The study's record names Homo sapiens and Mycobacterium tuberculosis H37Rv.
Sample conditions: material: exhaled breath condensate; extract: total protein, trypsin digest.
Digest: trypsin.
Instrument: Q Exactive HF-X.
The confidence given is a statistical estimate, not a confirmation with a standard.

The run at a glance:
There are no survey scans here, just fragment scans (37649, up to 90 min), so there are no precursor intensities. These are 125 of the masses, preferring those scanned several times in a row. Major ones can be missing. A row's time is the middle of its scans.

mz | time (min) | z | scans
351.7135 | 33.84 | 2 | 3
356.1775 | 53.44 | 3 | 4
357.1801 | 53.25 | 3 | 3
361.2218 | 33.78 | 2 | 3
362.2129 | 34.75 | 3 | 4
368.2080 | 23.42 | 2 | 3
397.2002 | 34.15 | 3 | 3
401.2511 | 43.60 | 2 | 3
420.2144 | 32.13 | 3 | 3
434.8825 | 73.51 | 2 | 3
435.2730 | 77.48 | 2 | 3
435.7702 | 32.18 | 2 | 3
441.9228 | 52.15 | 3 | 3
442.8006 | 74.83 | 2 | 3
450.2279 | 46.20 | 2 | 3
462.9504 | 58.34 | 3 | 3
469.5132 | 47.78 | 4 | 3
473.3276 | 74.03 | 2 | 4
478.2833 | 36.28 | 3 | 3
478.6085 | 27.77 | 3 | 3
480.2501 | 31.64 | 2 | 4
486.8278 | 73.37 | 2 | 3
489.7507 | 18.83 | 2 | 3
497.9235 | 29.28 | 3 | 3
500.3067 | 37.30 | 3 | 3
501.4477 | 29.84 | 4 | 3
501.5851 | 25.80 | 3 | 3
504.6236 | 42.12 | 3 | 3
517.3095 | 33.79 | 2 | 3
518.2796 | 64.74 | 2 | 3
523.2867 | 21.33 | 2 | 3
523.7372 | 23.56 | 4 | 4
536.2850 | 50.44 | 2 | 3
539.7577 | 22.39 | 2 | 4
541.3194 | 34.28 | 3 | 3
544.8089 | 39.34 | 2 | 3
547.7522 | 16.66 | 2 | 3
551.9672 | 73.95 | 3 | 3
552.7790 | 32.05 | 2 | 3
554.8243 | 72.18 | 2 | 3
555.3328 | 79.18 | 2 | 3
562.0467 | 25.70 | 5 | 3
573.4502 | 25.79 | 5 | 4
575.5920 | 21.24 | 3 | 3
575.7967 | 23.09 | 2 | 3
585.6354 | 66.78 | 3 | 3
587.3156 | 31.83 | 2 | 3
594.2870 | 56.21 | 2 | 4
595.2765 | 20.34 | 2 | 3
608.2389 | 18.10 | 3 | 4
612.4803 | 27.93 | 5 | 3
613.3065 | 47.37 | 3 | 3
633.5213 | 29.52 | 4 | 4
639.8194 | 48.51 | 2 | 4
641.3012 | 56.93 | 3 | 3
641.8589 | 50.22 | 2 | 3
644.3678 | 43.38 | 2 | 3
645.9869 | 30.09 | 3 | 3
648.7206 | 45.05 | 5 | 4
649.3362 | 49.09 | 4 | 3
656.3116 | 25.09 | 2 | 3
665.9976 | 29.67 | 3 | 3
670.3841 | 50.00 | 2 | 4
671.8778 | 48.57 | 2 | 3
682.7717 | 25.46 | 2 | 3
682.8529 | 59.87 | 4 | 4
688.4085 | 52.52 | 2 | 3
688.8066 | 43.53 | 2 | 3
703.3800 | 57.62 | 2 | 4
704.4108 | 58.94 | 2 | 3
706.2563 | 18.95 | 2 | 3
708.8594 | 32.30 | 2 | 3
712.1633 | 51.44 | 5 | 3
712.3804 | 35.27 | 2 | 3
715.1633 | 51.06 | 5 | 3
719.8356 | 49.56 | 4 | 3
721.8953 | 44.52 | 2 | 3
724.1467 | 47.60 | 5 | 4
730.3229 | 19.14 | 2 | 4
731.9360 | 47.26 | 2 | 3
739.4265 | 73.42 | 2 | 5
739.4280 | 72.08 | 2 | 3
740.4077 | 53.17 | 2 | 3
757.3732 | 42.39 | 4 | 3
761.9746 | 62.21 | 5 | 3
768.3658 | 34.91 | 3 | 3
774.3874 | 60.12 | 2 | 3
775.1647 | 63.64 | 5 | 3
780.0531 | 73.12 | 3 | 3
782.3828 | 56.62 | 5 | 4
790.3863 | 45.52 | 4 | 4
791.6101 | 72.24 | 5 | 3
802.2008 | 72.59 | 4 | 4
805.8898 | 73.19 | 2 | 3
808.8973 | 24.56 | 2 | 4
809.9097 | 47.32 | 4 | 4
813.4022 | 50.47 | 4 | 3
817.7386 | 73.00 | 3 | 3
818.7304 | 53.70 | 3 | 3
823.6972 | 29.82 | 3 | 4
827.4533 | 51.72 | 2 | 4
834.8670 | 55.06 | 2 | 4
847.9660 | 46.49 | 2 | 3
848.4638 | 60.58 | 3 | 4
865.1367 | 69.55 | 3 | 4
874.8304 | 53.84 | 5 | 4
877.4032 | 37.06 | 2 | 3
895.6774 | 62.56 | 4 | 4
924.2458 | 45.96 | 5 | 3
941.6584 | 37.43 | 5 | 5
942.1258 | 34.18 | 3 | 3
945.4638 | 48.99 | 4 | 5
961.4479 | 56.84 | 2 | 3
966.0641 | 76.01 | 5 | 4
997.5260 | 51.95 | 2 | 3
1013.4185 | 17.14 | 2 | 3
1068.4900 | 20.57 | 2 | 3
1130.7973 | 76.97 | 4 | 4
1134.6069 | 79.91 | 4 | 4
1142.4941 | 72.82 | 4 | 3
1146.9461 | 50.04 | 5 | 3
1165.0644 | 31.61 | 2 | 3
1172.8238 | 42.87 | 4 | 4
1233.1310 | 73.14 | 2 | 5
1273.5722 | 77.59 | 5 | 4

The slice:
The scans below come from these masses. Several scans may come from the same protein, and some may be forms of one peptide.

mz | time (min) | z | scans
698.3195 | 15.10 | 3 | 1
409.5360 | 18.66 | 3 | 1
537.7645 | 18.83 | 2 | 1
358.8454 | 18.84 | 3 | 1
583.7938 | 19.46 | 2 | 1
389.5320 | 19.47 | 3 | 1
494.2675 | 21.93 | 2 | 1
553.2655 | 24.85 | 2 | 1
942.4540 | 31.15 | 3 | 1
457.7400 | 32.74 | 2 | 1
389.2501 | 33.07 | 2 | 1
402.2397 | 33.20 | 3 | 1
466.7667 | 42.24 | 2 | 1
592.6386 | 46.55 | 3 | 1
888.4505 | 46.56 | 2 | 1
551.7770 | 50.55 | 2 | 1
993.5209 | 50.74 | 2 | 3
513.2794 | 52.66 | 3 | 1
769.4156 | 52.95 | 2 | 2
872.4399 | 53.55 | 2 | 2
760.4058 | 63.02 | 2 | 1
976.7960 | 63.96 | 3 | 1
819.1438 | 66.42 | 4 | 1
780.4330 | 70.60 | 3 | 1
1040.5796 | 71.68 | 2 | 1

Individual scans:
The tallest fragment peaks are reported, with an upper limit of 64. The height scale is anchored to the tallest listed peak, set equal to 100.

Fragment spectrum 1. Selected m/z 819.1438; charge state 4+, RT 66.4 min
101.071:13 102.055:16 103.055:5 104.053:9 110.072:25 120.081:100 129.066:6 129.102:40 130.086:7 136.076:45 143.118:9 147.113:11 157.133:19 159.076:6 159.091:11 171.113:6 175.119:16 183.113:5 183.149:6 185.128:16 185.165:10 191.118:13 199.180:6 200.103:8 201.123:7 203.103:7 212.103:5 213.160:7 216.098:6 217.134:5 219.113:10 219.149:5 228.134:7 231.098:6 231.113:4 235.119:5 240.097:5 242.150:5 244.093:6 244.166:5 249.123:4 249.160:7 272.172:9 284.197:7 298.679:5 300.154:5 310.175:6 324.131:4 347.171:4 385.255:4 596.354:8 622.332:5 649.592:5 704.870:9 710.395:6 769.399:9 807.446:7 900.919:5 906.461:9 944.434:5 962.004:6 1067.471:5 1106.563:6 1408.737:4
Annotated peaks: {"y1 +R": 175.119, "y5": 622.332, "y6 +F": 769.399, "y7 +H": 906.461, "y15^2": 900.919, "y16^2 +S": 944.434, "y18^2 +DM": 1067.471, "b2 +LN": 228.134, "int. IAG": 242.150, "int. DIA": 300.154, "immonium M": 104.053, "immonium H": 110.072, "immonium F": 120.081, "immonium Y": 136.076}
Plausible peptides:
1. LNTDIAGLASAIDMSTNYNSDSLHFSNVFR - 0.90
From: Apolipoprotein B-100 (APOB, P04114)

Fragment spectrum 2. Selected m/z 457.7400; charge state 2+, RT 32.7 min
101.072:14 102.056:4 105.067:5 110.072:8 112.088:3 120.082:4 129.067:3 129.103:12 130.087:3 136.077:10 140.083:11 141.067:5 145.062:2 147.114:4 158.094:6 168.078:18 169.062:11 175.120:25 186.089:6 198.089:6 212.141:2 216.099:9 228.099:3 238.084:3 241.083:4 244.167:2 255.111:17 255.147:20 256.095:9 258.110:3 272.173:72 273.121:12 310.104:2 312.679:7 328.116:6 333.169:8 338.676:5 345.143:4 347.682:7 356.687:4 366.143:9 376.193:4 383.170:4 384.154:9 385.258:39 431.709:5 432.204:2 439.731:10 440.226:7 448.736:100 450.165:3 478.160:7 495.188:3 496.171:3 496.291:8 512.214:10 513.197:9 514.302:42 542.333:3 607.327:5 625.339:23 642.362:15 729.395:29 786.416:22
Annotated peaks: {"y1 +R": 175.120, "y2 +P": 272.173, "y3 +L": 385.258, "y4 +E": 514.302, "y5 +Q": 642.362, "y6 +S": 729.395, "y7 +G": 786.416, "b2 +QG": 186.089, "b3 +S": 273.121, "y2-NH3": 255.147, "y4-H2O": 496.291, "y5-NH3": 625.339, "y5-H2O^2": 312.679, "y6-NH3^2": 356.687, "b2-H2O": 168.078, "b2-NH3": 169.062, "b3-H2O": 255.111, "b3-NH3": 256.095, "b4-H2O": 383.170, "b4-NH3": 384.154, "b5-H2O": 512.214, "b5-NH3": 513.197, "a1": 101.072, "a2": 158.094, "precursor-H2O^2": 448.736, "int. GS": 145.062, "int. SQ-H2O": 198.089, "int. SQ": 216.099, "int. QE": 258.110, "int. SQE": 345.143, "immonium E": 102.056, "immonium R-NH3": 112.088}
Plausible peptides:
1. QGSQELPR - 0.99
From: Immunoglobulin heavy constant alpha 1 (IGHA1, P01876) (or a close relative)

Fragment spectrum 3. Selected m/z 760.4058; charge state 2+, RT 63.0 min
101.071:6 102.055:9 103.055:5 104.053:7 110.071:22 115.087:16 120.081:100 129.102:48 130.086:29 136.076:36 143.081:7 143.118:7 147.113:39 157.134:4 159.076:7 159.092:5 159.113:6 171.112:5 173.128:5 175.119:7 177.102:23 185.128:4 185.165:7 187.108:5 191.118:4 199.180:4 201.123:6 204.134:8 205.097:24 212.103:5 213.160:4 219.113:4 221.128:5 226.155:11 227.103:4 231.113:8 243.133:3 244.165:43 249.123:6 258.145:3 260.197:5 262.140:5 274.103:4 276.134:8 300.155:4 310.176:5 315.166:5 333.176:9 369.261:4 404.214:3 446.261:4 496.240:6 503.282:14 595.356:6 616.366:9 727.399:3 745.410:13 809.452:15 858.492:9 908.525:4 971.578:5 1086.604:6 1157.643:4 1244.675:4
Annotated peaks: {"y1 +K": 147.113, "y2 +G": 204.134, "y3 +E": 333.176, "y4 +L": 446.261, "y5 +G": 503.282, "y6 +I": 616.366, "y7 +E": 745.410, "y8 +I": 858.492, "y9 +L": 971.578, "y10 +D": 1086.604, "y11 +A": 1157.643, "y12 +S": 1244.675, "b2 +GF": 205.097, "b3 +A": 276.134, "y1-H2O": 129.102, "y1-NH3": 130.086, "y2-NH3": 187.108, "y3-H2O": 315.166, "y7-H2O": 727.399, "a2": 177.102, "int. IG-CO": 143.118, "int. AS": 159.076, "int. IG": 171.112, "int. FA-CO": 191.118, "int. FA": 219.113, "int. IE": 243.133, "int. SAD": 274.103, "int. ADL": 300.155, "immonium E": 102.055, "immonium F": 120.081}
Plausible peptides:
1. GFASADLIEIGLEGK - 0.99
From: Apolipoprotein B-100 (APOB, P04114)

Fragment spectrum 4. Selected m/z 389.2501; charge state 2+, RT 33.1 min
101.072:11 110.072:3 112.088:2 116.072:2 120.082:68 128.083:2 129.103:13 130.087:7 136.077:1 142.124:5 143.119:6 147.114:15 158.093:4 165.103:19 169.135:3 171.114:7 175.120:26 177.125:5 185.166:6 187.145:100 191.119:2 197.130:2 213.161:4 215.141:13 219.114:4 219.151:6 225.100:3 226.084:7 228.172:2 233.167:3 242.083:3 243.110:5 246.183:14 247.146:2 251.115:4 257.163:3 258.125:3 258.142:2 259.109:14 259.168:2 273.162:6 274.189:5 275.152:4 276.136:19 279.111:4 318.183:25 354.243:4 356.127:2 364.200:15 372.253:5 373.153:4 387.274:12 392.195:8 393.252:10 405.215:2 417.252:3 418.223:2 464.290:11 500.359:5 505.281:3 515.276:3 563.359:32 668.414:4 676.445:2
Annotated peaks: {"y1 +K": 147.114, "y2 +V": 246.183, "y3 +F": 393.252, "y4 +A": 464.290, "y5 +V": 563.359, "y6 +I": 676.445, "b2 +TI": 215.141, "y1-H2O": 129.103, "y1-NH3": 130.087, "y2-H2O": 228.172, "b2-H2O": 197.130, "a2": 187.145, "int. VA-CO": 143.119, "int. VA": 171.114, "int. IV-CO": 185.166, "int. AF-CO": 191.119, "int. IV": 213.161, "int. AF": 219.114, "int. FV-CO": 219.151, "int. FV": 247.146, "int. VAF": 318.183, "int. VAFV": 417.252, "immonium F": 120.082}
Plausible peptides:
1. TIVAFVK - 0.99
From: Apolipoprotein B-100 (APOB, P04114)

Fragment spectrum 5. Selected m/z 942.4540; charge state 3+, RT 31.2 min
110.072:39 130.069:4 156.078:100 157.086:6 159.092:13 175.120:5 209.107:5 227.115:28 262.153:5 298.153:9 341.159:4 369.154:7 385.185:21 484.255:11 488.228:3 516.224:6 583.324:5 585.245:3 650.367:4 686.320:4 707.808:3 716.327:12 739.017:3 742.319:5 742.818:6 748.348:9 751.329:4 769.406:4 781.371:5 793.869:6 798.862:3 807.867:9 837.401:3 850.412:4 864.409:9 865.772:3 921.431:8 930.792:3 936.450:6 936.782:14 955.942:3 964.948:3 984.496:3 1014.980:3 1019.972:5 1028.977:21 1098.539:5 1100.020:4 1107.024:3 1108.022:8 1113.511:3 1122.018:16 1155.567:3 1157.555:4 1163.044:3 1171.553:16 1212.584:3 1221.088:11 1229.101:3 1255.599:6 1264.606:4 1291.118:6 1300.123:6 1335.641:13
Annotated peaks: no ion series assigned
Plausible peptides: none found

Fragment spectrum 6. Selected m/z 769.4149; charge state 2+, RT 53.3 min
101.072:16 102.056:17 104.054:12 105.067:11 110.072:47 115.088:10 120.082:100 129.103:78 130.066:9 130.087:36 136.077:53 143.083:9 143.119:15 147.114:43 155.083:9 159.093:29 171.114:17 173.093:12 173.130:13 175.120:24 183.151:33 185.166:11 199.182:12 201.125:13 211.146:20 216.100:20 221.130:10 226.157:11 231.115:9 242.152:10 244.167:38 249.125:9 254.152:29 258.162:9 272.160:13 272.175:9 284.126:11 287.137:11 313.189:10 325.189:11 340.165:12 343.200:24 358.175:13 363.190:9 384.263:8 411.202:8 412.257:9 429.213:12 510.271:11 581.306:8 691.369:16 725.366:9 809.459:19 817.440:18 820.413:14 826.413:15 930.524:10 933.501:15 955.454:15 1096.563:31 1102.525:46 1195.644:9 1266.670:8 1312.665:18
Annotated peaks: {"y1 +K": 147.114, "y3 +DT": 363.190, "y6 +SLQ": 691.369, "y7 +E": 820.413, "y8 +L": 933.501, "y9 +Y": 1096.563, "y10 +V": 1195.644, "y11 +A": 1266.670, "b2 +AT": 173.093, "b3 +V": 272.160, "b4 +A": 343.200, "y1-H2O": 129.103, "y1-NH3": 130.087, "b2-H2O": 155.083, "b3-H2O": 254.152, "b4-H2O": 325.189, "a3": 244.167, "immonium Q": 101.072, "immonium E": 102.056, "immonium Y": 136.077}
Plausible peptides:
1. ATVAVYLESLQDTK - 0.99
From: Apolipoprotein B-100 (APOB, P04114)

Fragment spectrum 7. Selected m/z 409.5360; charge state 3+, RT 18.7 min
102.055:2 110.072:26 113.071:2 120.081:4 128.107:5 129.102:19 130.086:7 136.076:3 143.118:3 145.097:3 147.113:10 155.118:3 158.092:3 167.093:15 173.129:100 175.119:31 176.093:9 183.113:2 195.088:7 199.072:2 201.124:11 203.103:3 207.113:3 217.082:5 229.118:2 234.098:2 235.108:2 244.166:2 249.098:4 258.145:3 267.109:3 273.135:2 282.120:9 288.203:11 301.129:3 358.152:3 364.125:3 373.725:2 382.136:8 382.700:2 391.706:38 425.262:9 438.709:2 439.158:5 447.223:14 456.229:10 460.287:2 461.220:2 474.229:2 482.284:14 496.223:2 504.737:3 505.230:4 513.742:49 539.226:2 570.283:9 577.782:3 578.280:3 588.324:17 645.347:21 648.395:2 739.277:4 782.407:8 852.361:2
Annotated peaks: {"y1 +R": 175.119, "y2 +I": 288.203, "y3 +H[Carbamidomethyl]": 482.284, "y4 +Y": 645.347, "y5 +H": 782.407, "y5^2": 391.706, "y6^2 +E": 456.229, "y7^2 +D": 513.742, "y8^2 +L": 570.283, "b2 +SL": 201.124, "y1-NH3": 158.092, "y6-H2O^2": 447.223, "y7-H2O^2": 504.737, "y7-NH3^2": 505.230, "b2-H2O": 183.113, "a2": 173.129, "int. LD": 229.118, "int. EH-H2O": 249.098, "int. EH": 267.109, "int. HY-CO": 273.135, "int. HY": 301.129, "int. YH[Carbamidomethyl]": 358.152, "int. DEH-H2O": 364.125, "int. DEH": 382.136, "immonium E": 102.055, "immonium H": 110.072, "immonium Y": 136.076}
Plausible peptides:
1. SLDEHYH[Carbamidomethyl]IR - 0.50
2. SLDEH[Carbamidomethyl]YHIR - 0.25
From: Apolipoprotein B-100 (APOB, P04114), if the peptide is right

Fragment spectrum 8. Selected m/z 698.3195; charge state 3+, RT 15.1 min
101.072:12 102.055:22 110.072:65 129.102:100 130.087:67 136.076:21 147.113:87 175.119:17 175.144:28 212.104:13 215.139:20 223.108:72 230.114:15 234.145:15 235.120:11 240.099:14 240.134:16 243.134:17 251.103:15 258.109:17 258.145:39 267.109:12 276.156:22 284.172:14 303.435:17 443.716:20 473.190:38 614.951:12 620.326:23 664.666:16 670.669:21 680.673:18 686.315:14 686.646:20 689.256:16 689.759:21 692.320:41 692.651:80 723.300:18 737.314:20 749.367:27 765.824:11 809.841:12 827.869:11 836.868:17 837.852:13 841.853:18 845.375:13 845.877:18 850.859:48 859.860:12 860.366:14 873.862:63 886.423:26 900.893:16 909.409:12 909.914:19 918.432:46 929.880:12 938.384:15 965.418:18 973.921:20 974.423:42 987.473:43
Annotated peaks: {"y1 +K": 147.113, "y2 +E": 276.156, "y6": 620.326, "y7 +E": 749.367, "y8 +H": 886.423, "y8^2": 443.716, "y9 +T": 987.473, "b12^2": 737.314, "b13^2 +G": 765.824, "b15^2 +ST": 859.860, "b17^2 +VE": 973.921, "y1-H2O": 129.102, "y1-NH3": 130.087, "y2-H2O": 258.145, "b15-H2O^2": 850.859, "b16-NH3^2": 900.893, "precursor-H2O^3": 692.320, "int. SY-CO": 223.108, "int. SY": 251.103, "int. HE": 267.109, "immonium E": 102.055, "immonium H": 110.072, "immonium Y": 136.076, "precursor-H2O^3+i": 692.651, "b15^2+i": 860.366, "b17^2+i": 974.423}
Plausible peptides:
1. SHRSYSC[Carbamidomethyl]Q[Deamidated]VTHEGSTVEK - 0.80
From: Immunoglobulin lambda constant 2 (IGLC2, P0DOY2) (or a close relative), if the peptide is right

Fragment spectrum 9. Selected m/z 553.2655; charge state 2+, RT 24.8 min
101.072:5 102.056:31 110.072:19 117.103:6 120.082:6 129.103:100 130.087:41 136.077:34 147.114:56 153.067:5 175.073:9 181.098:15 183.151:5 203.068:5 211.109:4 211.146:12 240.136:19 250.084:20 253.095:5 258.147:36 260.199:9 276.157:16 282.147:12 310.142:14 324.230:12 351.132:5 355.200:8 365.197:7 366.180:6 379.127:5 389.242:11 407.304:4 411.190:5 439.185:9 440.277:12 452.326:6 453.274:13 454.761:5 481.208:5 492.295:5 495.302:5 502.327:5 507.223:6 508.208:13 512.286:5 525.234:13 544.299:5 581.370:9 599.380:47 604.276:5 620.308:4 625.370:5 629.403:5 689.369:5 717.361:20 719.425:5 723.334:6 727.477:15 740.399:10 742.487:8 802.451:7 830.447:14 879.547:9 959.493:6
Annotated peaks: {"y1 +K": 147.114, "y2 +L": 260.199, "y4 +HD": 512.286, "y5 +L": 625.370, "y6 +D": 740.399, "b2 +DS": 203.068, "y1-H2O": 129.103, "y1-NH3": 130.087, "a2": 175.073, "int. DLH": 366.180, "int. DLHD": 481.208, "immonium H": 110.072, "immonium Y": 136.077}
Plausible peptides:
1. DSYDLHDLK - 0.99
From: Apolipoprotein B-100 (APOB, P04114)
Further peaks fit a co-eluting peptide: VQHIQLLQK/2 at m/z 553.84, with b3 365.197, y5 629.403, b6 719.425, y6 742.487, y7 879.547

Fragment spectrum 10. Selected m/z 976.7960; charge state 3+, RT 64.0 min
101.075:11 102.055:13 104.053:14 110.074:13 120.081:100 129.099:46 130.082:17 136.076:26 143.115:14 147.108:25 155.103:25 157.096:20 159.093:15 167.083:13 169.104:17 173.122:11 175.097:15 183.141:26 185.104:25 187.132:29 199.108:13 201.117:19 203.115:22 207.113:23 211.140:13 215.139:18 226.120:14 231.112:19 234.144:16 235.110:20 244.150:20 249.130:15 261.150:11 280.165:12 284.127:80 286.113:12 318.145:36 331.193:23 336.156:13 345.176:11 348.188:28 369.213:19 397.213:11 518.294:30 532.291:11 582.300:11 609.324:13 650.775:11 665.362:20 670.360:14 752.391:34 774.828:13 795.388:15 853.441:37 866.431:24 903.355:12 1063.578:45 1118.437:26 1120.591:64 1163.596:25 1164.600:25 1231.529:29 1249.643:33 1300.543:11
Annotated peaks: {"y3 +SNK": 348.188, "y5 +GL": 518.294, "y6 +F": 665.362, "y7 +S": 752.391, "y8 +T": 853.441, "y10 +PL": 1063.578, "y10^2": 532.291, "y11 +G": 1120.591, "y12 +E": 1249.643, "b2 +FS": 235.110, "b8": 903.355, "b10 +SQ": 1118.437, "b11 +I": 1231.529, "b12-H2O": 1300.543, "b12-H2O^2": 650.775, "b14-H2O^2": 774.828, "a2": 207.113, "int. SFT-H2O": 318.145, "int. SFT": 336.156, "int. GPLT": 369.213, "immonium E": 102.055, "immonium H": 110.074, "immonium F": 120.081}
Plausible peptides:
1. FSDEGTHESQISFTIEGPLTSFGLSNK - 0.90
From: Apolipoprotein B-100 (APOB, P04114)

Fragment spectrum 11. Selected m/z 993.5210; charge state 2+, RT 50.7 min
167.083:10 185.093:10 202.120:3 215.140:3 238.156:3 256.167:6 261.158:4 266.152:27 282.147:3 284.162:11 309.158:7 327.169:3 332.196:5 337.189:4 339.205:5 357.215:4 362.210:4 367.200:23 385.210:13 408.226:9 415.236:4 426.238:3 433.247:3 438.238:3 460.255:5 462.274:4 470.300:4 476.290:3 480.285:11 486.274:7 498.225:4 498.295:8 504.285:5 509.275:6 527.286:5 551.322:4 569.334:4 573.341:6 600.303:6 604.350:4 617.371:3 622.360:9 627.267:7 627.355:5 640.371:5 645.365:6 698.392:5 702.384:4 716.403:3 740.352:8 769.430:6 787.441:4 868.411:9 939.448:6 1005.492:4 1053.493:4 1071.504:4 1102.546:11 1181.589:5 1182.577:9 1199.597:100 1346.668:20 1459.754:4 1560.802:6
Annotated peaks: {"y2 +NK": 261.158, "y3 +A": 332.196, "y4 +Q": 460.255, "y5 +L": 573.341, "y6 +E": 702.384, "y9 +SSE": 1005.492, "y10 +P": 1102.546, "y11 +P": 1199.597, "y11^2": 600.303, "y12 +F": 1346.668, "y13 +L": 1459.754, "y14 +T": 1560.802, "b4": 327.169, "b5 +V": 426.238, "b6 +T": 527.286, "b7 +L": 640.371, "b8 +F": 787.441, "y11-H2O": 1181.589, "y11-NH3": 1182.577, "b4-H2O": 309.158, "b5-H2O": 408.226, "b6-H2O": 509.275, "b7-H2O": 622.360, "b8-H2O": 769.430, "int. PS-H2O": 167.083, "int. PS": 185.093, "int. TL": 215.140, "int. PSV-H2O": 266.152, "int. PPS": 282.147, "int. PSV": 284.162, "int. TLF": 362.210, "int. PSVT": 385.210, "int. PPSSE": 498.225, "int. PSVTL": 498.295, "int. PPSSEE": 627.267, "int. PSVTLF": 645.365}
Plausible peptides:
1. AAPSVTLFPPSSEELQANK - 0.99
From: Immunoglobulin lambda constant 2 (IGLC2, P0DOY2) (or a close relative)

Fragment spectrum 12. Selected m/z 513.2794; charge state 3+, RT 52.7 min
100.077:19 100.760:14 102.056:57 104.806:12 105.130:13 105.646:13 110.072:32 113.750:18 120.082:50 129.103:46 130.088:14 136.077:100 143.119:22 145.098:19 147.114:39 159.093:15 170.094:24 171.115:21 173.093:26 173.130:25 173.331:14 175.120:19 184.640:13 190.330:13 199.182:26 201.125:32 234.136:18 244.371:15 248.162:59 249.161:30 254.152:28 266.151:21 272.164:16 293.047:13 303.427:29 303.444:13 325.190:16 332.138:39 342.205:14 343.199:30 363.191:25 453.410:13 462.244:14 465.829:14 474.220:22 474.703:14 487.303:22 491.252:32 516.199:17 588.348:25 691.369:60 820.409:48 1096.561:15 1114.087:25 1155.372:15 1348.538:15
Same neutral mass as scan 6, in a different charge state. The peaks in common include that scan's b2, b3, b4, y1, y3, y6, y7 and y9.
Annotated peaks: {"y1 +K": 147.114, "y2 +T": 248.162, "y3 +D": 363.191, "y4 +Q": 491.252, "y6 +SL": 691.369, "y7 +E": 820.409, "y9 +YL": 1096.561, "b2 +AT": 173.093, "b3 +V": 272.164, "b4 +A": 343.199, "y1-H2O": 129.103, "y1-NH3": 130.088, "y4-NH3": 474.220, "b3-H2O": 254.152, "b4-H2O": 325.190, "a2": 145.098, "immonium E": 102.056, "immonium Y": 136.077}
Plausible peptides:
1. ATVAVYLESLQDTK - 0.99
From: Apolipoprotein B-100 (APOB, P04114)

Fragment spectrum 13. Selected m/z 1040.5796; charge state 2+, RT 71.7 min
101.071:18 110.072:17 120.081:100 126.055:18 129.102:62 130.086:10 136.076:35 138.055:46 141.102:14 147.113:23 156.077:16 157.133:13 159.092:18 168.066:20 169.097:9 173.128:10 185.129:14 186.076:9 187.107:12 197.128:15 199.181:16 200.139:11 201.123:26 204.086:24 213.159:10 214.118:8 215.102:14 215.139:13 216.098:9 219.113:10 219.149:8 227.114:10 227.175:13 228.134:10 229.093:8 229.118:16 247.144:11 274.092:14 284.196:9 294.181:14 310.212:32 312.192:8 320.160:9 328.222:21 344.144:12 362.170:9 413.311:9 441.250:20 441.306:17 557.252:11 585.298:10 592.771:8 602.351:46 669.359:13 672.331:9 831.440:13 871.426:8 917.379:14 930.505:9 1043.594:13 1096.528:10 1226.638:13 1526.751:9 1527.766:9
Annotated peaks: {"y1 +H": 156.077, "y2 +A": 227.114, "y6": 585.298, "y7 +S": 672.331, "y12": 1226.638, "y14 +NW": 1526.751, "b2 +IT": 215.139, "b3 +L": 328.222, "b4 +I": 441.306, "y11-NH3": 1096.528, "b2-H2O": 197.128, "b3-H2O": 310.212, "a4": 413.311, "immonium Q": 101.071, "immonium H": 110.072, "immonium W": 159.092, "y14+i": 1527.766}
Plausible peptides:
1. ITLIINWLQEALSSASLAH - 0.99
From: Apolipoprotein B-100 (APOB, P04114)

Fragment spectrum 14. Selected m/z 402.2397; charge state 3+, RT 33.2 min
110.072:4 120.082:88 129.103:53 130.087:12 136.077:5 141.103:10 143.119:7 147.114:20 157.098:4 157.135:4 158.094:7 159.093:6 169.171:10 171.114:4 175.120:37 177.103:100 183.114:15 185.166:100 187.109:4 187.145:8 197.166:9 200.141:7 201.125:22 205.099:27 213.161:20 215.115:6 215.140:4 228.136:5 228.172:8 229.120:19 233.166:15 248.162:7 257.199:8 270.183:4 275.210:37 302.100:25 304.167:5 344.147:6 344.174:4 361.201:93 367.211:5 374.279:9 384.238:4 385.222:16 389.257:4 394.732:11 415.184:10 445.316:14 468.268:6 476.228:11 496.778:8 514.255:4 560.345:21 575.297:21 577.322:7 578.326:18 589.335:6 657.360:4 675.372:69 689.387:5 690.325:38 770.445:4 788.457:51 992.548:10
Annotated peaks: {"y1 +K": 147.114, "y2 +K": 275.210, "y3 +V": 374.279, "y4 +A": 445.316, "y5 +D": 560.345, "y6 +D": 675.372, "y7 +I": 788.457, "y7^2": 394.732, "y8^2 +F": 468.268, "y9 +G": 992.548, "y9^2": 496.778, "b2 +LV": 213.161, "b3 +G": 270.183, "y1-H2O": 129.103, "y1-NH3": 130.087, "y2-H2O": 257.199, "y6-H2O": 657.360, "y7-H2O": 770.445, "a2": 185.166, "int. AV-CO": 143.119, "int. VG": 157.098, "int. AV": 171.114, "int. GF-CO": 177.103, "int. ID-CO": 201.125, "int. GF": 205.099, "int. VK": 228.172, "int. ID": 229.120, "int. DDA": 302.100, "int. VGF": 304.167, "int. IDD": 344.147, "int. IDDA": 415.184, "immonium F": 120.082}
Plausible peptides:
1. LVGFIDDAVKK - 0.99
From: Apolipoprotein B-100 (APOB, P04114)

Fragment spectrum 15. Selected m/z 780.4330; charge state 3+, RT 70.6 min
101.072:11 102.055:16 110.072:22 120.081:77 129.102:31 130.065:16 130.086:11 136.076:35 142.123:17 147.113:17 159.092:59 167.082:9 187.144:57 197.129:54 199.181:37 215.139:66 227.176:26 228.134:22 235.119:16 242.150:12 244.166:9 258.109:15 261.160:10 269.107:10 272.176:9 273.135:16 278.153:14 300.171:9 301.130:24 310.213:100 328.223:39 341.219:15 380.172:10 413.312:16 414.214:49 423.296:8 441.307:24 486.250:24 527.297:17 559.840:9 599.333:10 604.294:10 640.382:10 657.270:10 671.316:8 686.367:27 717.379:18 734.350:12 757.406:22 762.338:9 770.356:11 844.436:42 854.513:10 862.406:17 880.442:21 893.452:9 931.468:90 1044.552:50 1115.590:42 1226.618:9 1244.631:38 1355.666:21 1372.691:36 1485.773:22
Against scan 13, the neutral mass is about 259.13 Da heavier. Recurring here: scan 13's b2, b3 and b4. Moved by the same mass: scan 13's y2 to 486.250 (y4 here), y6 to 844.436 (y8 here), y7 to 931.468 (y9 here), y12 to 1485.773 (y14 here).
Annotated peaks: {"y1 +K": 147.113, "y2 +M": 278.153, "y4 +AH": 486.250, "y5 +L": 599.333, "y5^2": 300.171, "y6 +S": 686.367, "y7 +A": 757.406, "y8 +S": 844.436, "y9 +S": 931.468, "y10 +L": 1044.552, "y11 +A": 1115.590, "y12 +E": 1244.631, "y13 +Q": 1372.691, "y14 +L": 1485.773, "y16^2 +NW": 893.452, "b2 +IT": 215.139, "b3 +L": 328.223, "b4 +I": 441.307, "b7 +INW": 854.513, "y1-H2O": 129.102, "y1-NH3": 130.086, "y12-H2O": 1226.618, "y13-NH3": 1355.666, "b2-H2O": 197.129, "b3-H2O": 310.213, "b4-H2O": 423.296, "a2": 187.144, "a4": 413.312, "int. LI-CO": 199.181, "int. LI": 227.176, "int. IN": 228.134, "int. LQ": 242.150, "int. QE": 258.109, "int. HM": 269.107, "int. NW-CO": 273.135, "int. NW": 301.130, "int. IIN": 341.219, "int. INW": 414.214, "int. IINW": 527.297, "immonium Q": 101.072, "immonium E": 102.055, "immonium H": 110.072, "immonium W": 159.092}
Plausible peptides:
1. ITLIINWLQEALSSASLAHMK - 0.99
From: Apolipoprotein B-100 (APOB, P04114)

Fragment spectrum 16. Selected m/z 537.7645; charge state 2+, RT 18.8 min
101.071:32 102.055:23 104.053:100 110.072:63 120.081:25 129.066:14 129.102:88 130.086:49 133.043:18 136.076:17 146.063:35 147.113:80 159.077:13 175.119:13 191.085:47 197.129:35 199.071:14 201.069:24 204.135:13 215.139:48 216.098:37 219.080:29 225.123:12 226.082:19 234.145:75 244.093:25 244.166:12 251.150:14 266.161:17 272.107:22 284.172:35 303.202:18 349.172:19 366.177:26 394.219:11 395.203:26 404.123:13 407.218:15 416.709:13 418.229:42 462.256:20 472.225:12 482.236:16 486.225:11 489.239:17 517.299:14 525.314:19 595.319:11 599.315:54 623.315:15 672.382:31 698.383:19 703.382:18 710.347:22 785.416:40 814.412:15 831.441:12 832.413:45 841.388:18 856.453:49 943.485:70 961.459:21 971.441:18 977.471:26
Annotated peaks: {"y1 +K": 147.113, "y2 +S": 234.145, "y3 +D": 349.172, "y4 +L": 462.256, "y5 +H": 599.315, "y6 +V": 698.383, "y7 +S": 785.416, "y8 +A": 856.453, "y9 +S": 943.485, "b2 +MS": 219.080, "b8": 841.388, "y1-H2O": 129.102, "y1-NH3": 130.086, "b2-H2O": 201.069, "b3-H2O": 272.107, "a2": 191.085, "int. SA": 159.077, "int. HL": 251.150, "int. HLD": 366.177, "int. ASVH": 395.203, "immonium M": 104.053, "immonium H": 110.072}
Plausible peptides:
1. MSASVHLDSK - 0.99
From: Apolipoprotein B-100 (APOB, P04114)

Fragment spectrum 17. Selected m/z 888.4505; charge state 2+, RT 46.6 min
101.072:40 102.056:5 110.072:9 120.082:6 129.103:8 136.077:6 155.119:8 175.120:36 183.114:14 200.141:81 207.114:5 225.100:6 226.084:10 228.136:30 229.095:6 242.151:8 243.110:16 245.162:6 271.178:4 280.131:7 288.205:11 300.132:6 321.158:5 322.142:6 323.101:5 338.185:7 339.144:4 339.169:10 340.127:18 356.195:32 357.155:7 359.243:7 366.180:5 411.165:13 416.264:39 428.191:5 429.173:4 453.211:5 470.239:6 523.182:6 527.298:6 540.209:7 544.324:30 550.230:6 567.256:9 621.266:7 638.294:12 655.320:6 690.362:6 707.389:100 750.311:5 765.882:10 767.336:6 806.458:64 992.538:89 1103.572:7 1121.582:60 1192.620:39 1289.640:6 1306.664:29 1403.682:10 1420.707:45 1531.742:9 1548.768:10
Annotated peaks: {"y1 +R": 175.120, "y2 +I": 288.205, "y3 +A": 359.243, "y4 +G": 416.264, "y5 +Q": 544.324, "y6 +Y": 707.389, "y7 +V": 806.458, "y8 +W": 992.538, "y9 +E": 1121.582, "y10 +A": 1192.620, "y11 +N": 1306.664, "y12 +N": 1420.707, "y13 +Q": 1548.768, "b2 +NL": 228.136, "b3 +Q": 356.195, "b4 +N": 470.239, "b6 +NA": 655.320, "y2-NH3": 271.178, "y5-NH3": 527.298, "y6-NH3": 690.362, "y9-H2O": 1103.572, "y11-NH3": 1289.640, "y12-NH3": 1403.682, "y13-NH3": 1531.742, "y13-H2O^2": 765.882, "b3-H2O": 338.185, "b3-NH3": 339.169, "b4-NH3": 453.211, "b5-NH3": 567.256, "b6-NH3": 638.294, "b7-NH3": 767.336, "a2": 200.141, "int. NN": 229.095, "int. LQ": 242.151, "int. QN": 243.110, "int. NNA": 300.132, "int. QNN": 357.155, "int. QNNA": 428.191, "int. NNAE": 429.173, "immonium Q": 101.072, "immonium E": 102.056, "immonium Y": 136.077}
Plausible peptides:
1. NLQNNAEWVYQGAIR - 0.99
From: Apolipoprotein B-100 (APOB, P04114)

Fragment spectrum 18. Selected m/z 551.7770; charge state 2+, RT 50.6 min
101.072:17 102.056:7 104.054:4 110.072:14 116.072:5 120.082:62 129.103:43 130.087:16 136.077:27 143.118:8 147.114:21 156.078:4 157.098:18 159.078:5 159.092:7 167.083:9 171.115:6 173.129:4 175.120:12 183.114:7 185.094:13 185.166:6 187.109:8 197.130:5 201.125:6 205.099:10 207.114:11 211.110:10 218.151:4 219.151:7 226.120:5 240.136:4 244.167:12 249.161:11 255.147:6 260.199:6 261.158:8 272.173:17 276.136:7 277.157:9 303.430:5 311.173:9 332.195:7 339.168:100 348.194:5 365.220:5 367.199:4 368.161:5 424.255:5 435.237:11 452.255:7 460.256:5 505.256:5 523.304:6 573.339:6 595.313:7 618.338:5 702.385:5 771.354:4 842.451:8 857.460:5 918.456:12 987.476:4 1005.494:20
Compared with scan 11, this peptide measures about 883.49 Da lighter. Recurring here: scan 11's y2, y3, y4, y5, y6 and y9.
Annotated peaks: {"y1 +K": 147.114, "y2 +N": 261.158, "y3 +A": 332.195, "y4 +Q": 460.256, "y5 +L": 573.339, "y6 +E": 702.385, "y8 +SE": 918.456, "y9 +S": 1005.494, "b2 +PS": 185.094, "b7": 771.354, "y1-H2O": 129.103, "y1-NH3": 130.087, "y9-H2O": 987.476, "b2-H2O": 167.083, "a2": 157.098, "immonium Q": 101.072, "immonium E": 102.056}
Plausible peptides:
1. PSSEELQANK - 0.99
From: Immunoglobulin lambda constant 2 (IGLC2, P0DOY2) (or a close relative)

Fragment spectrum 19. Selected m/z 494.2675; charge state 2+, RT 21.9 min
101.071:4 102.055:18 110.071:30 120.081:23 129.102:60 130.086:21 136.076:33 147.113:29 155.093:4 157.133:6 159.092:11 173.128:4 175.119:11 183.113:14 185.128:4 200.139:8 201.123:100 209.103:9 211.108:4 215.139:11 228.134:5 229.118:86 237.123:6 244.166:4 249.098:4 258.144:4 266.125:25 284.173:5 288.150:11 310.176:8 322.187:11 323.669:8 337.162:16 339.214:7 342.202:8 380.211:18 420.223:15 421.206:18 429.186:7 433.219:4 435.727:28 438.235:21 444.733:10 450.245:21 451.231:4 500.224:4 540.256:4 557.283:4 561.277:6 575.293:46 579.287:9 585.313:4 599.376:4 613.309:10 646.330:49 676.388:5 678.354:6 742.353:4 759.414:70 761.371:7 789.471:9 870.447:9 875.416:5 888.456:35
Annotated peaks: {"y1 +K": 147.113, "y2 +Y": 310.176, "y3 +Q": 438.235, "y4 +H": 575.293, "y4^2": 288.150, "y5 +A": 646.330, "y5^2": 323.669, "y6 +L": 759.414, "y6^2": 380.211, "y7 +E": 888.456, "y7^2": 444.733, "b2 +VE": 229.118, "b3 +L": 342.202, "b6 +AHQ": 678.354, "y1-H2O": 129.102, "y1-NH3": 130.086, "y3-H2O": 420.223, "y4-H2O": 557.283, "y7-H2O": 870.447, "y7-H2O^2": 435.727, "b2-H2O": 211.108, "a2": 201.123, "int. LA-CO": 157.133, "int. LA": 185.128, "int. AH": 209.103, "int. HQ": 266.125, "int. LAH": 322.187, "int. AHQ": 337.162, "int. HQY": 429.186, "int. LAHQ": 450.245, "int. ELAH": 451.231, "int. AHQY": 500.224, "immonium Q": 101.071, "immonium E": 102.055, "immonium H": 110.071, "immonium Y": 136.076}
Plausible peptides:
1. VELAHQYK - 0.99
From: Apolipoprotein B-100 (APOB, P04114)

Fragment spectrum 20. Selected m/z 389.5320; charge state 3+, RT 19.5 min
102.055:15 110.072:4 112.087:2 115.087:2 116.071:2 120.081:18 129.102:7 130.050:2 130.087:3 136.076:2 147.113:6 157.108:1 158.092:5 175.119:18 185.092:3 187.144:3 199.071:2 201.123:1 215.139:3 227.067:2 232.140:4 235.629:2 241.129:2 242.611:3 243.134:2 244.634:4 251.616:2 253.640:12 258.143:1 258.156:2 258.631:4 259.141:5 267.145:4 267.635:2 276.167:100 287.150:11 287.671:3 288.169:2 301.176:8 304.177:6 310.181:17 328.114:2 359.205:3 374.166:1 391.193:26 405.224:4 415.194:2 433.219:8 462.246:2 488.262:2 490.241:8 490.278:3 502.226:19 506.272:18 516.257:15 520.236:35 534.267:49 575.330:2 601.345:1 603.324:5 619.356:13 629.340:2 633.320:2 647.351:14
Annotated peaks: {"y1 +R": 175.119, "y2 +T": 276.167, "y3 +D": 391.193, "y4 +E": 520.236, "y5 +L": 633.320, "b2 +FR": 304.177, "b3 +E": 433.219, "b4 +T": 534.267, "b4^2": 267.635, "b5 +L": 647.351, "y1-H2O": 157.108, "y1-NH3": 158.092, "y2-H2O": 258.156, "y2-NH3": 259.141, "y3-NH3": 374.166, "y4-H2O": 502.226, "y4-H2O^2": 251.616, "b2-NH3": 287.150, "b4-H2O": 516.257, "b4-H2O^2": 258.631, "b5-H2O": 629.340, "a3": 405.224, "a4": 506.272, "a5": 619.356, "int. TL-CO": 187.144, "int. TL": 215.139, "int. LE": 243.134, "immonium E": 102.055, "immonium R-NH3": 112.087, "immonium F": 120.081}
Plausible peptides:
1. FRETLEDTR - 0.99
From: Apolipoprotein B-100 (APOB, P04114)

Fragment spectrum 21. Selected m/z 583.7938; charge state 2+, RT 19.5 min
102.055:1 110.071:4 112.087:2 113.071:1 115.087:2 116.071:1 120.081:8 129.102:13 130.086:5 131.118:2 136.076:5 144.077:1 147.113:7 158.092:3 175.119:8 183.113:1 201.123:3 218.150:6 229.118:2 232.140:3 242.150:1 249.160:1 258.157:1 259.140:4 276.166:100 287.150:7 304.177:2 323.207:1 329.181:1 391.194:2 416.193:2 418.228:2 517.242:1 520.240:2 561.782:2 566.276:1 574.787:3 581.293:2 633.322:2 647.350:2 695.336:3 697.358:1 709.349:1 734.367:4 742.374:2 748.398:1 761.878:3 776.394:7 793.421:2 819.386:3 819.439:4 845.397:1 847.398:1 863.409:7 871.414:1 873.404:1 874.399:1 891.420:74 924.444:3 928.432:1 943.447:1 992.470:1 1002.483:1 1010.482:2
The same neutral mass as scan 20, at another charge and at about the same time. The peaks in common include scan 20's b2, b5, y1, y2, y3, y4 and y5.
Annotated peaks: {"y1 +R": 175.119, "y2 +T": 276.166, "y3 +D": 391.194, "y4 +E": 520.240, "y5 +L": 633.322, "y6 +T": 734.367, "y7 +E": 863.409, "b2 +FR": 304.177, "b5 +ETL": 647.350, "b6 +E": 776.394, "b7 +D": 891.420, "b8 +T": 992.470, "y1-NH3": 158.092, "y2-H2O": 258.157, "y2-NH3": 259.140, "y7-H2O": 845.397, "y8-NH3": 1002.483, "b2-NH3": 287.150, "b3-NH3": 416.193, "b4-NH3": 517.242, "b7-H2O": 873.404, "b7-NH3": 874.399, "a6": 748.398, "precursor-H2O^2": 574.787, "immonium E": 102.055, "immonium R-NH3": 112.087, "immonium F": 120.081}
Plausible peptides:
1. FRETLEDTR - 0.99
From: Apolipoprotein B-100 (APOB, P04114)

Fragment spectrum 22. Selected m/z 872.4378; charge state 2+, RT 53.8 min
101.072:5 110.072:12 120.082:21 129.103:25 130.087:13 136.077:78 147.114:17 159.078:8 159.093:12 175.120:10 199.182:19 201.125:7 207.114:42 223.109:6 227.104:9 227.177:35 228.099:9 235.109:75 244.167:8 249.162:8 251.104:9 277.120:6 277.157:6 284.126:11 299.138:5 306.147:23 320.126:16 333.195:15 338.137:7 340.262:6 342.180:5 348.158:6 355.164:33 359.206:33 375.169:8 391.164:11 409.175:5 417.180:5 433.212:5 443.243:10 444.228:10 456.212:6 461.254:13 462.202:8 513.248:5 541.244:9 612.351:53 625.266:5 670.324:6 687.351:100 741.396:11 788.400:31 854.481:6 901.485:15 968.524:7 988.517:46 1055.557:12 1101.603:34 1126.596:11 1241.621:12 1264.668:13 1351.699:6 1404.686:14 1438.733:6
Annotated peaks: {"y1 +K": 147.114, "y2 +W": 333.195, "y3 +Q": 461.254, "y5 +PE": 687.351, "y6 +T": 788.400, "y7 +L": 901.485, "y8 +S": 988.517, "y9 +L": 1101.603, "y10 +Y": 1264.668, "y11 +S": 1351.699, "y12 +S": 1438.733, "b2 +YA": 235.109, "b3 +A": 306.147, "y1-H2O": 129.103, "y1-NH3": 130.087, "y3-H2O": 443.243, "y3-NH3": 444.228, "y5-NH3": 670.324, "b4-H2O": 375.169, "b5-H2O": 462.202, "b6-H2O": 625.266, "a2": 207.114, "int. AS": 159.078, "int. LS": 201.125, "int. SY-CO": 223.109, "int. PE": 227.104, "int. YL-CO": 249.162, "int. SY": 251.104, "int. YL": 277.157, "int. SSY-H2O": 320.126, "int. SSY": 338.137, "int. PEQ": 355.164, "int. ASSY": 409.175, "int. TPEQ": 456.212, "int. PEQW": 541.244, "immonium Q": 101.072, "immonium Y": 136.077, "immonium W": 159.093}
Plausible peptides:
1. YAASSYLSLTPEQWK - 0.99
From: Immunoglobulin lambda constant 2 (IGLC2, P0DOY2) (or a close relative)

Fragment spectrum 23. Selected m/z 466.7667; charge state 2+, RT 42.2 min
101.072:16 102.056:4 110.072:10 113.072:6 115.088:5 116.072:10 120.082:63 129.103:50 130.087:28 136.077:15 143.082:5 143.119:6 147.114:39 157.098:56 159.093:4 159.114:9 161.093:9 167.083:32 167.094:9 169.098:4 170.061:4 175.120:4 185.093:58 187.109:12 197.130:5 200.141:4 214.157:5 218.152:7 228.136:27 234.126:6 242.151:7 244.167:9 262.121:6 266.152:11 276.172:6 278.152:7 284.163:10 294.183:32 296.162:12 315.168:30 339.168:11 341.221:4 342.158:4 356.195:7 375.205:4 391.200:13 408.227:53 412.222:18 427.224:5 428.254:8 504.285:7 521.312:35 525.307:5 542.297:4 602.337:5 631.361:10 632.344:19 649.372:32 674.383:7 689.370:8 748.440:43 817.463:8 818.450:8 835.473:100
Annotated peaks: {"y1 +K": 147.114, "y2 +F": 294.183, "y3 +N": 408.227, "y4 +I": 521.312, "y5 +Q": 649.372, "y6 +V": 748.440, "y7 +S": 835.473, "b2 +PS": 185.093, "b3 +V": 284.163, "b4 +Q": 412.222, "b5 +I": 525.307, "y1-H2O": 129.103, "y1-NH3": 130.087, "y2-H2O": 276.172, "y3-NH3": 391.200, "y4-NH3": 504.285, "y5-NH3": 632.344, "y7-H2O": 817.463, "y7-NH3": 818.450, "b2-H2O": 167.083, "b3-H2O": 266.152, "a2": 157.098, "int. SV-CO": 159.114, "int. SV-H2O": 169.098, "int. SV": 187.109, "int. VQ-CO": 200.141, "int. QI-CO": 214.157, "int. VQ": 228.136, "int. NF-CO": 234.126, "int. QI": 242.151, "int. NF": 262.121, "int. SVQ": 315.168, "int. VQI": 341.221, "int. QIN": 356.195, "int. INF": 375.205, "int. SVQI": 428.254, "immonium Q": 101.072, "immonium F": 120.082}
Plausible peptides:
1. PSVQINFK - 0.99
From: Apolipoprotein B-100 (APOB, P04114)

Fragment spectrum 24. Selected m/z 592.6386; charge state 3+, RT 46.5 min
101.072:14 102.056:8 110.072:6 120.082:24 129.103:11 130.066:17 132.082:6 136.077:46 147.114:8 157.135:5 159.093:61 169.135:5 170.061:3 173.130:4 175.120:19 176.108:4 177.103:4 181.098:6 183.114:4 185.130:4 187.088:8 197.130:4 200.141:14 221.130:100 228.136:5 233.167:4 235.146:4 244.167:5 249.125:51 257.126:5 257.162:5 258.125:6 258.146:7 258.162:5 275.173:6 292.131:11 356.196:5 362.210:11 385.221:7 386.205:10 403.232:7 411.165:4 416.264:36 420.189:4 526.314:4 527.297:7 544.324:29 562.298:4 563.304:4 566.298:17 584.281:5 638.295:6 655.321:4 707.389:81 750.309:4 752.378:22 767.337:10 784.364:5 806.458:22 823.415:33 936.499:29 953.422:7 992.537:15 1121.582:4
The same neutral mass as scan 17, in a different charge state and at about the same time. Shared peaks include that scan's b6, y1, y4, y5, y6, y7, y8 and y9.
Annotated peaks: {"y1 +R": 175.120, "y4 +GAI": 416.264, "y5 +Q": 544.324, "y6 +Y": 707.389, "y7 +V": 806.458, "y8 +W": 992.537, "y9 +E": 1121.582, "b2 +NL": 228.136, "b3 +Q": 356.196, "b5 +NN": 584.281, "b6 +A": 655.321, "b7 +E": 784.364, "y5-NH3": 527.297, "b6-NH3": 638.295, "b7-NH3": 767.337, "b8-NH3": 953.422, "a2": 200.141, "int. AI-CO": 157.135, "int. AI": 185.130, "int. QGA": 257.126, "int. YQ": 292.131, "int. YQGA": 420.189, "immonium Q": 101.072, "immonium E": 102.056, "immonium Y": 136.077, "immonium W": 159.093}
Plausible peptides:
1. NLQNNAEWVYQGAIR - 0.99
From: Apolipoprotein B-100 (APOB, P04114)

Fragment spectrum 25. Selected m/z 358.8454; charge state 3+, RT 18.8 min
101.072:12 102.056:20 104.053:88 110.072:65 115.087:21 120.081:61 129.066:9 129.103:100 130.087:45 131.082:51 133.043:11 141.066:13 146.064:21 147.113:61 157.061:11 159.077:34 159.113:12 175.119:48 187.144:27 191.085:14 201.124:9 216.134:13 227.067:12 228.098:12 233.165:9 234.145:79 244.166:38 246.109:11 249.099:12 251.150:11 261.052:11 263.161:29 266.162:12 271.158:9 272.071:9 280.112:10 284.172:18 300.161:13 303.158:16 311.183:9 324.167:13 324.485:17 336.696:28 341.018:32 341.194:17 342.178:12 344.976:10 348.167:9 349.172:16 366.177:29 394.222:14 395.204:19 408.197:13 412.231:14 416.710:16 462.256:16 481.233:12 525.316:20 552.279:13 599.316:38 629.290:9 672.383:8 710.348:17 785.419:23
Same neutral mass as scan 16, in a different charge state and at about the same time. The peaks in common include scan 16's y1, y2, y3, y4, y5 and y7.
Annotated peaks: {"y1 +K": 147.113, "y2 +S": 234.145, "y3 +D": 349.172, "y4 +L": 462.256, "y5 +H": 599.316, "y5^2": 300.161, "y7 +SV": 785.419, "y1-H2O": 129.103, "y1-NH3": 130.087, "y2-H2O": 216.134, "a2": 191.085, "int. SAS-H2O": 228.098, "int. SAS": 246.109, "int. SVH": 324.167, "int. HLD": 366.177, "int. ASVH": 395.204, "immonium M": 104.053, "immonium H": 110.072}
Plausible peptides:
1. MSASVHLDSK - 0.99
From: Apolipoprotein B-100 (APOB, P04114)

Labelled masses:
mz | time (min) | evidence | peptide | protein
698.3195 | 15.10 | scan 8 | SHRSYSC[Carbamidomethyl]Q[Deamidated]VTHEGSTVEK (uncertain) | IGLC2 (or a close relative), if the peptide is right
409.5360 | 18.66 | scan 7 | SLDEHYH[Carbamidomethyl]IR (only a guess) | APOB, if the peptide is right
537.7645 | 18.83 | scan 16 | MSASVHLDSK | APOB
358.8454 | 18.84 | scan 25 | MSASVHLDSK | APOB
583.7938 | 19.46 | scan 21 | FRETLEDTR | APOB
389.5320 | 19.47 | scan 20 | FRETLEDTR | APOB
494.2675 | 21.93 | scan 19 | VELAHQYK | APOB
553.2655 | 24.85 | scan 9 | DSYDLHDLK | APOB
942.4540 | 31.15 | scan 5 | unlabelled | -
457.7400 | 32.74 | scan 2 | QGSQELPR | IGHA1 (or a close relative)
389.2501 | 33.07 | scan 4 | TIVAFVK | APOB
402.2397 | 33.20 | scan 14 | LVGFIDDAVKK | APOB
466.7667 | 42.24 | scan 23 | PSVQINFK | APOB
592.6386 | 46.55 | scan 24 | NLQNNAEWVYQGAIR | APOB
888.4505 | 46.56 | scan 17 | NLQNNAEWVYQGAIR | APOB
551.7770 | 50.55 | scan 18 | PSSEELQANK | IGLC2 (or a close relative)
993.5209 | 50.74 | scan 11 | AAPSVTLFPPSSEELQANK | IGLC2 (or a close relative)
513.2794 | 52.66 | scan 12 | ATVAVYLESLQDTK | APOB
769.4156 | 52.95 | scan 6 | ATVAVYLESLQDTK | APOB
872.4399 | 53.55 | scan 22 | YAASSYLSLTPEQWK | IGLC2 (or a close relative)
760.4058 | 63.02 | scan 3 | GFASADLIEIGLEGK | APOB
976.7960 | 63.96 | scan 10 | FSDEGTHESQISFTIEGPLTSFGLSNK | APOB
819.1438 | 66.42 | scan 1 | LNTDIAGLASAIDMSTNYNSDSLHFSNVFR | APOB
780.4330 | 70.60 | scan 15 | ITLIINWLQEALSSASLAHMK | APOB
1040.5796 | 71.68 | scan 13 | ITLIINWLQEALSSASLAH | APOB

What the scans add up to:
- Scans 1, 3, 4, 6, 9, 10, 12, 13, 14, 15, 16, 17, 19, 20, 21, 23, 24 and 25: 14 peptides of Apolipoprotein B-100 (APOB, P04114). These scans cover residues 681-695, 1465-1474, 1868-1897, 2053-2059, 2187-2195, 2362-2369, 2393-2403, 2475-2509, 2512-2520, 2627-2634, 2936-2962 and 4107-4121 of its 4563 residues. Scan 7 may belong here too.
- Scans 11, 18 and 22: 3 peptides of Immunoglobulin lambda constant 2 (IGLC2, P0DOY2). These scans cover residues 5-23 and 66-80 of its 106 residues. Each could also come from a close relative. Scan 8 may belong here too.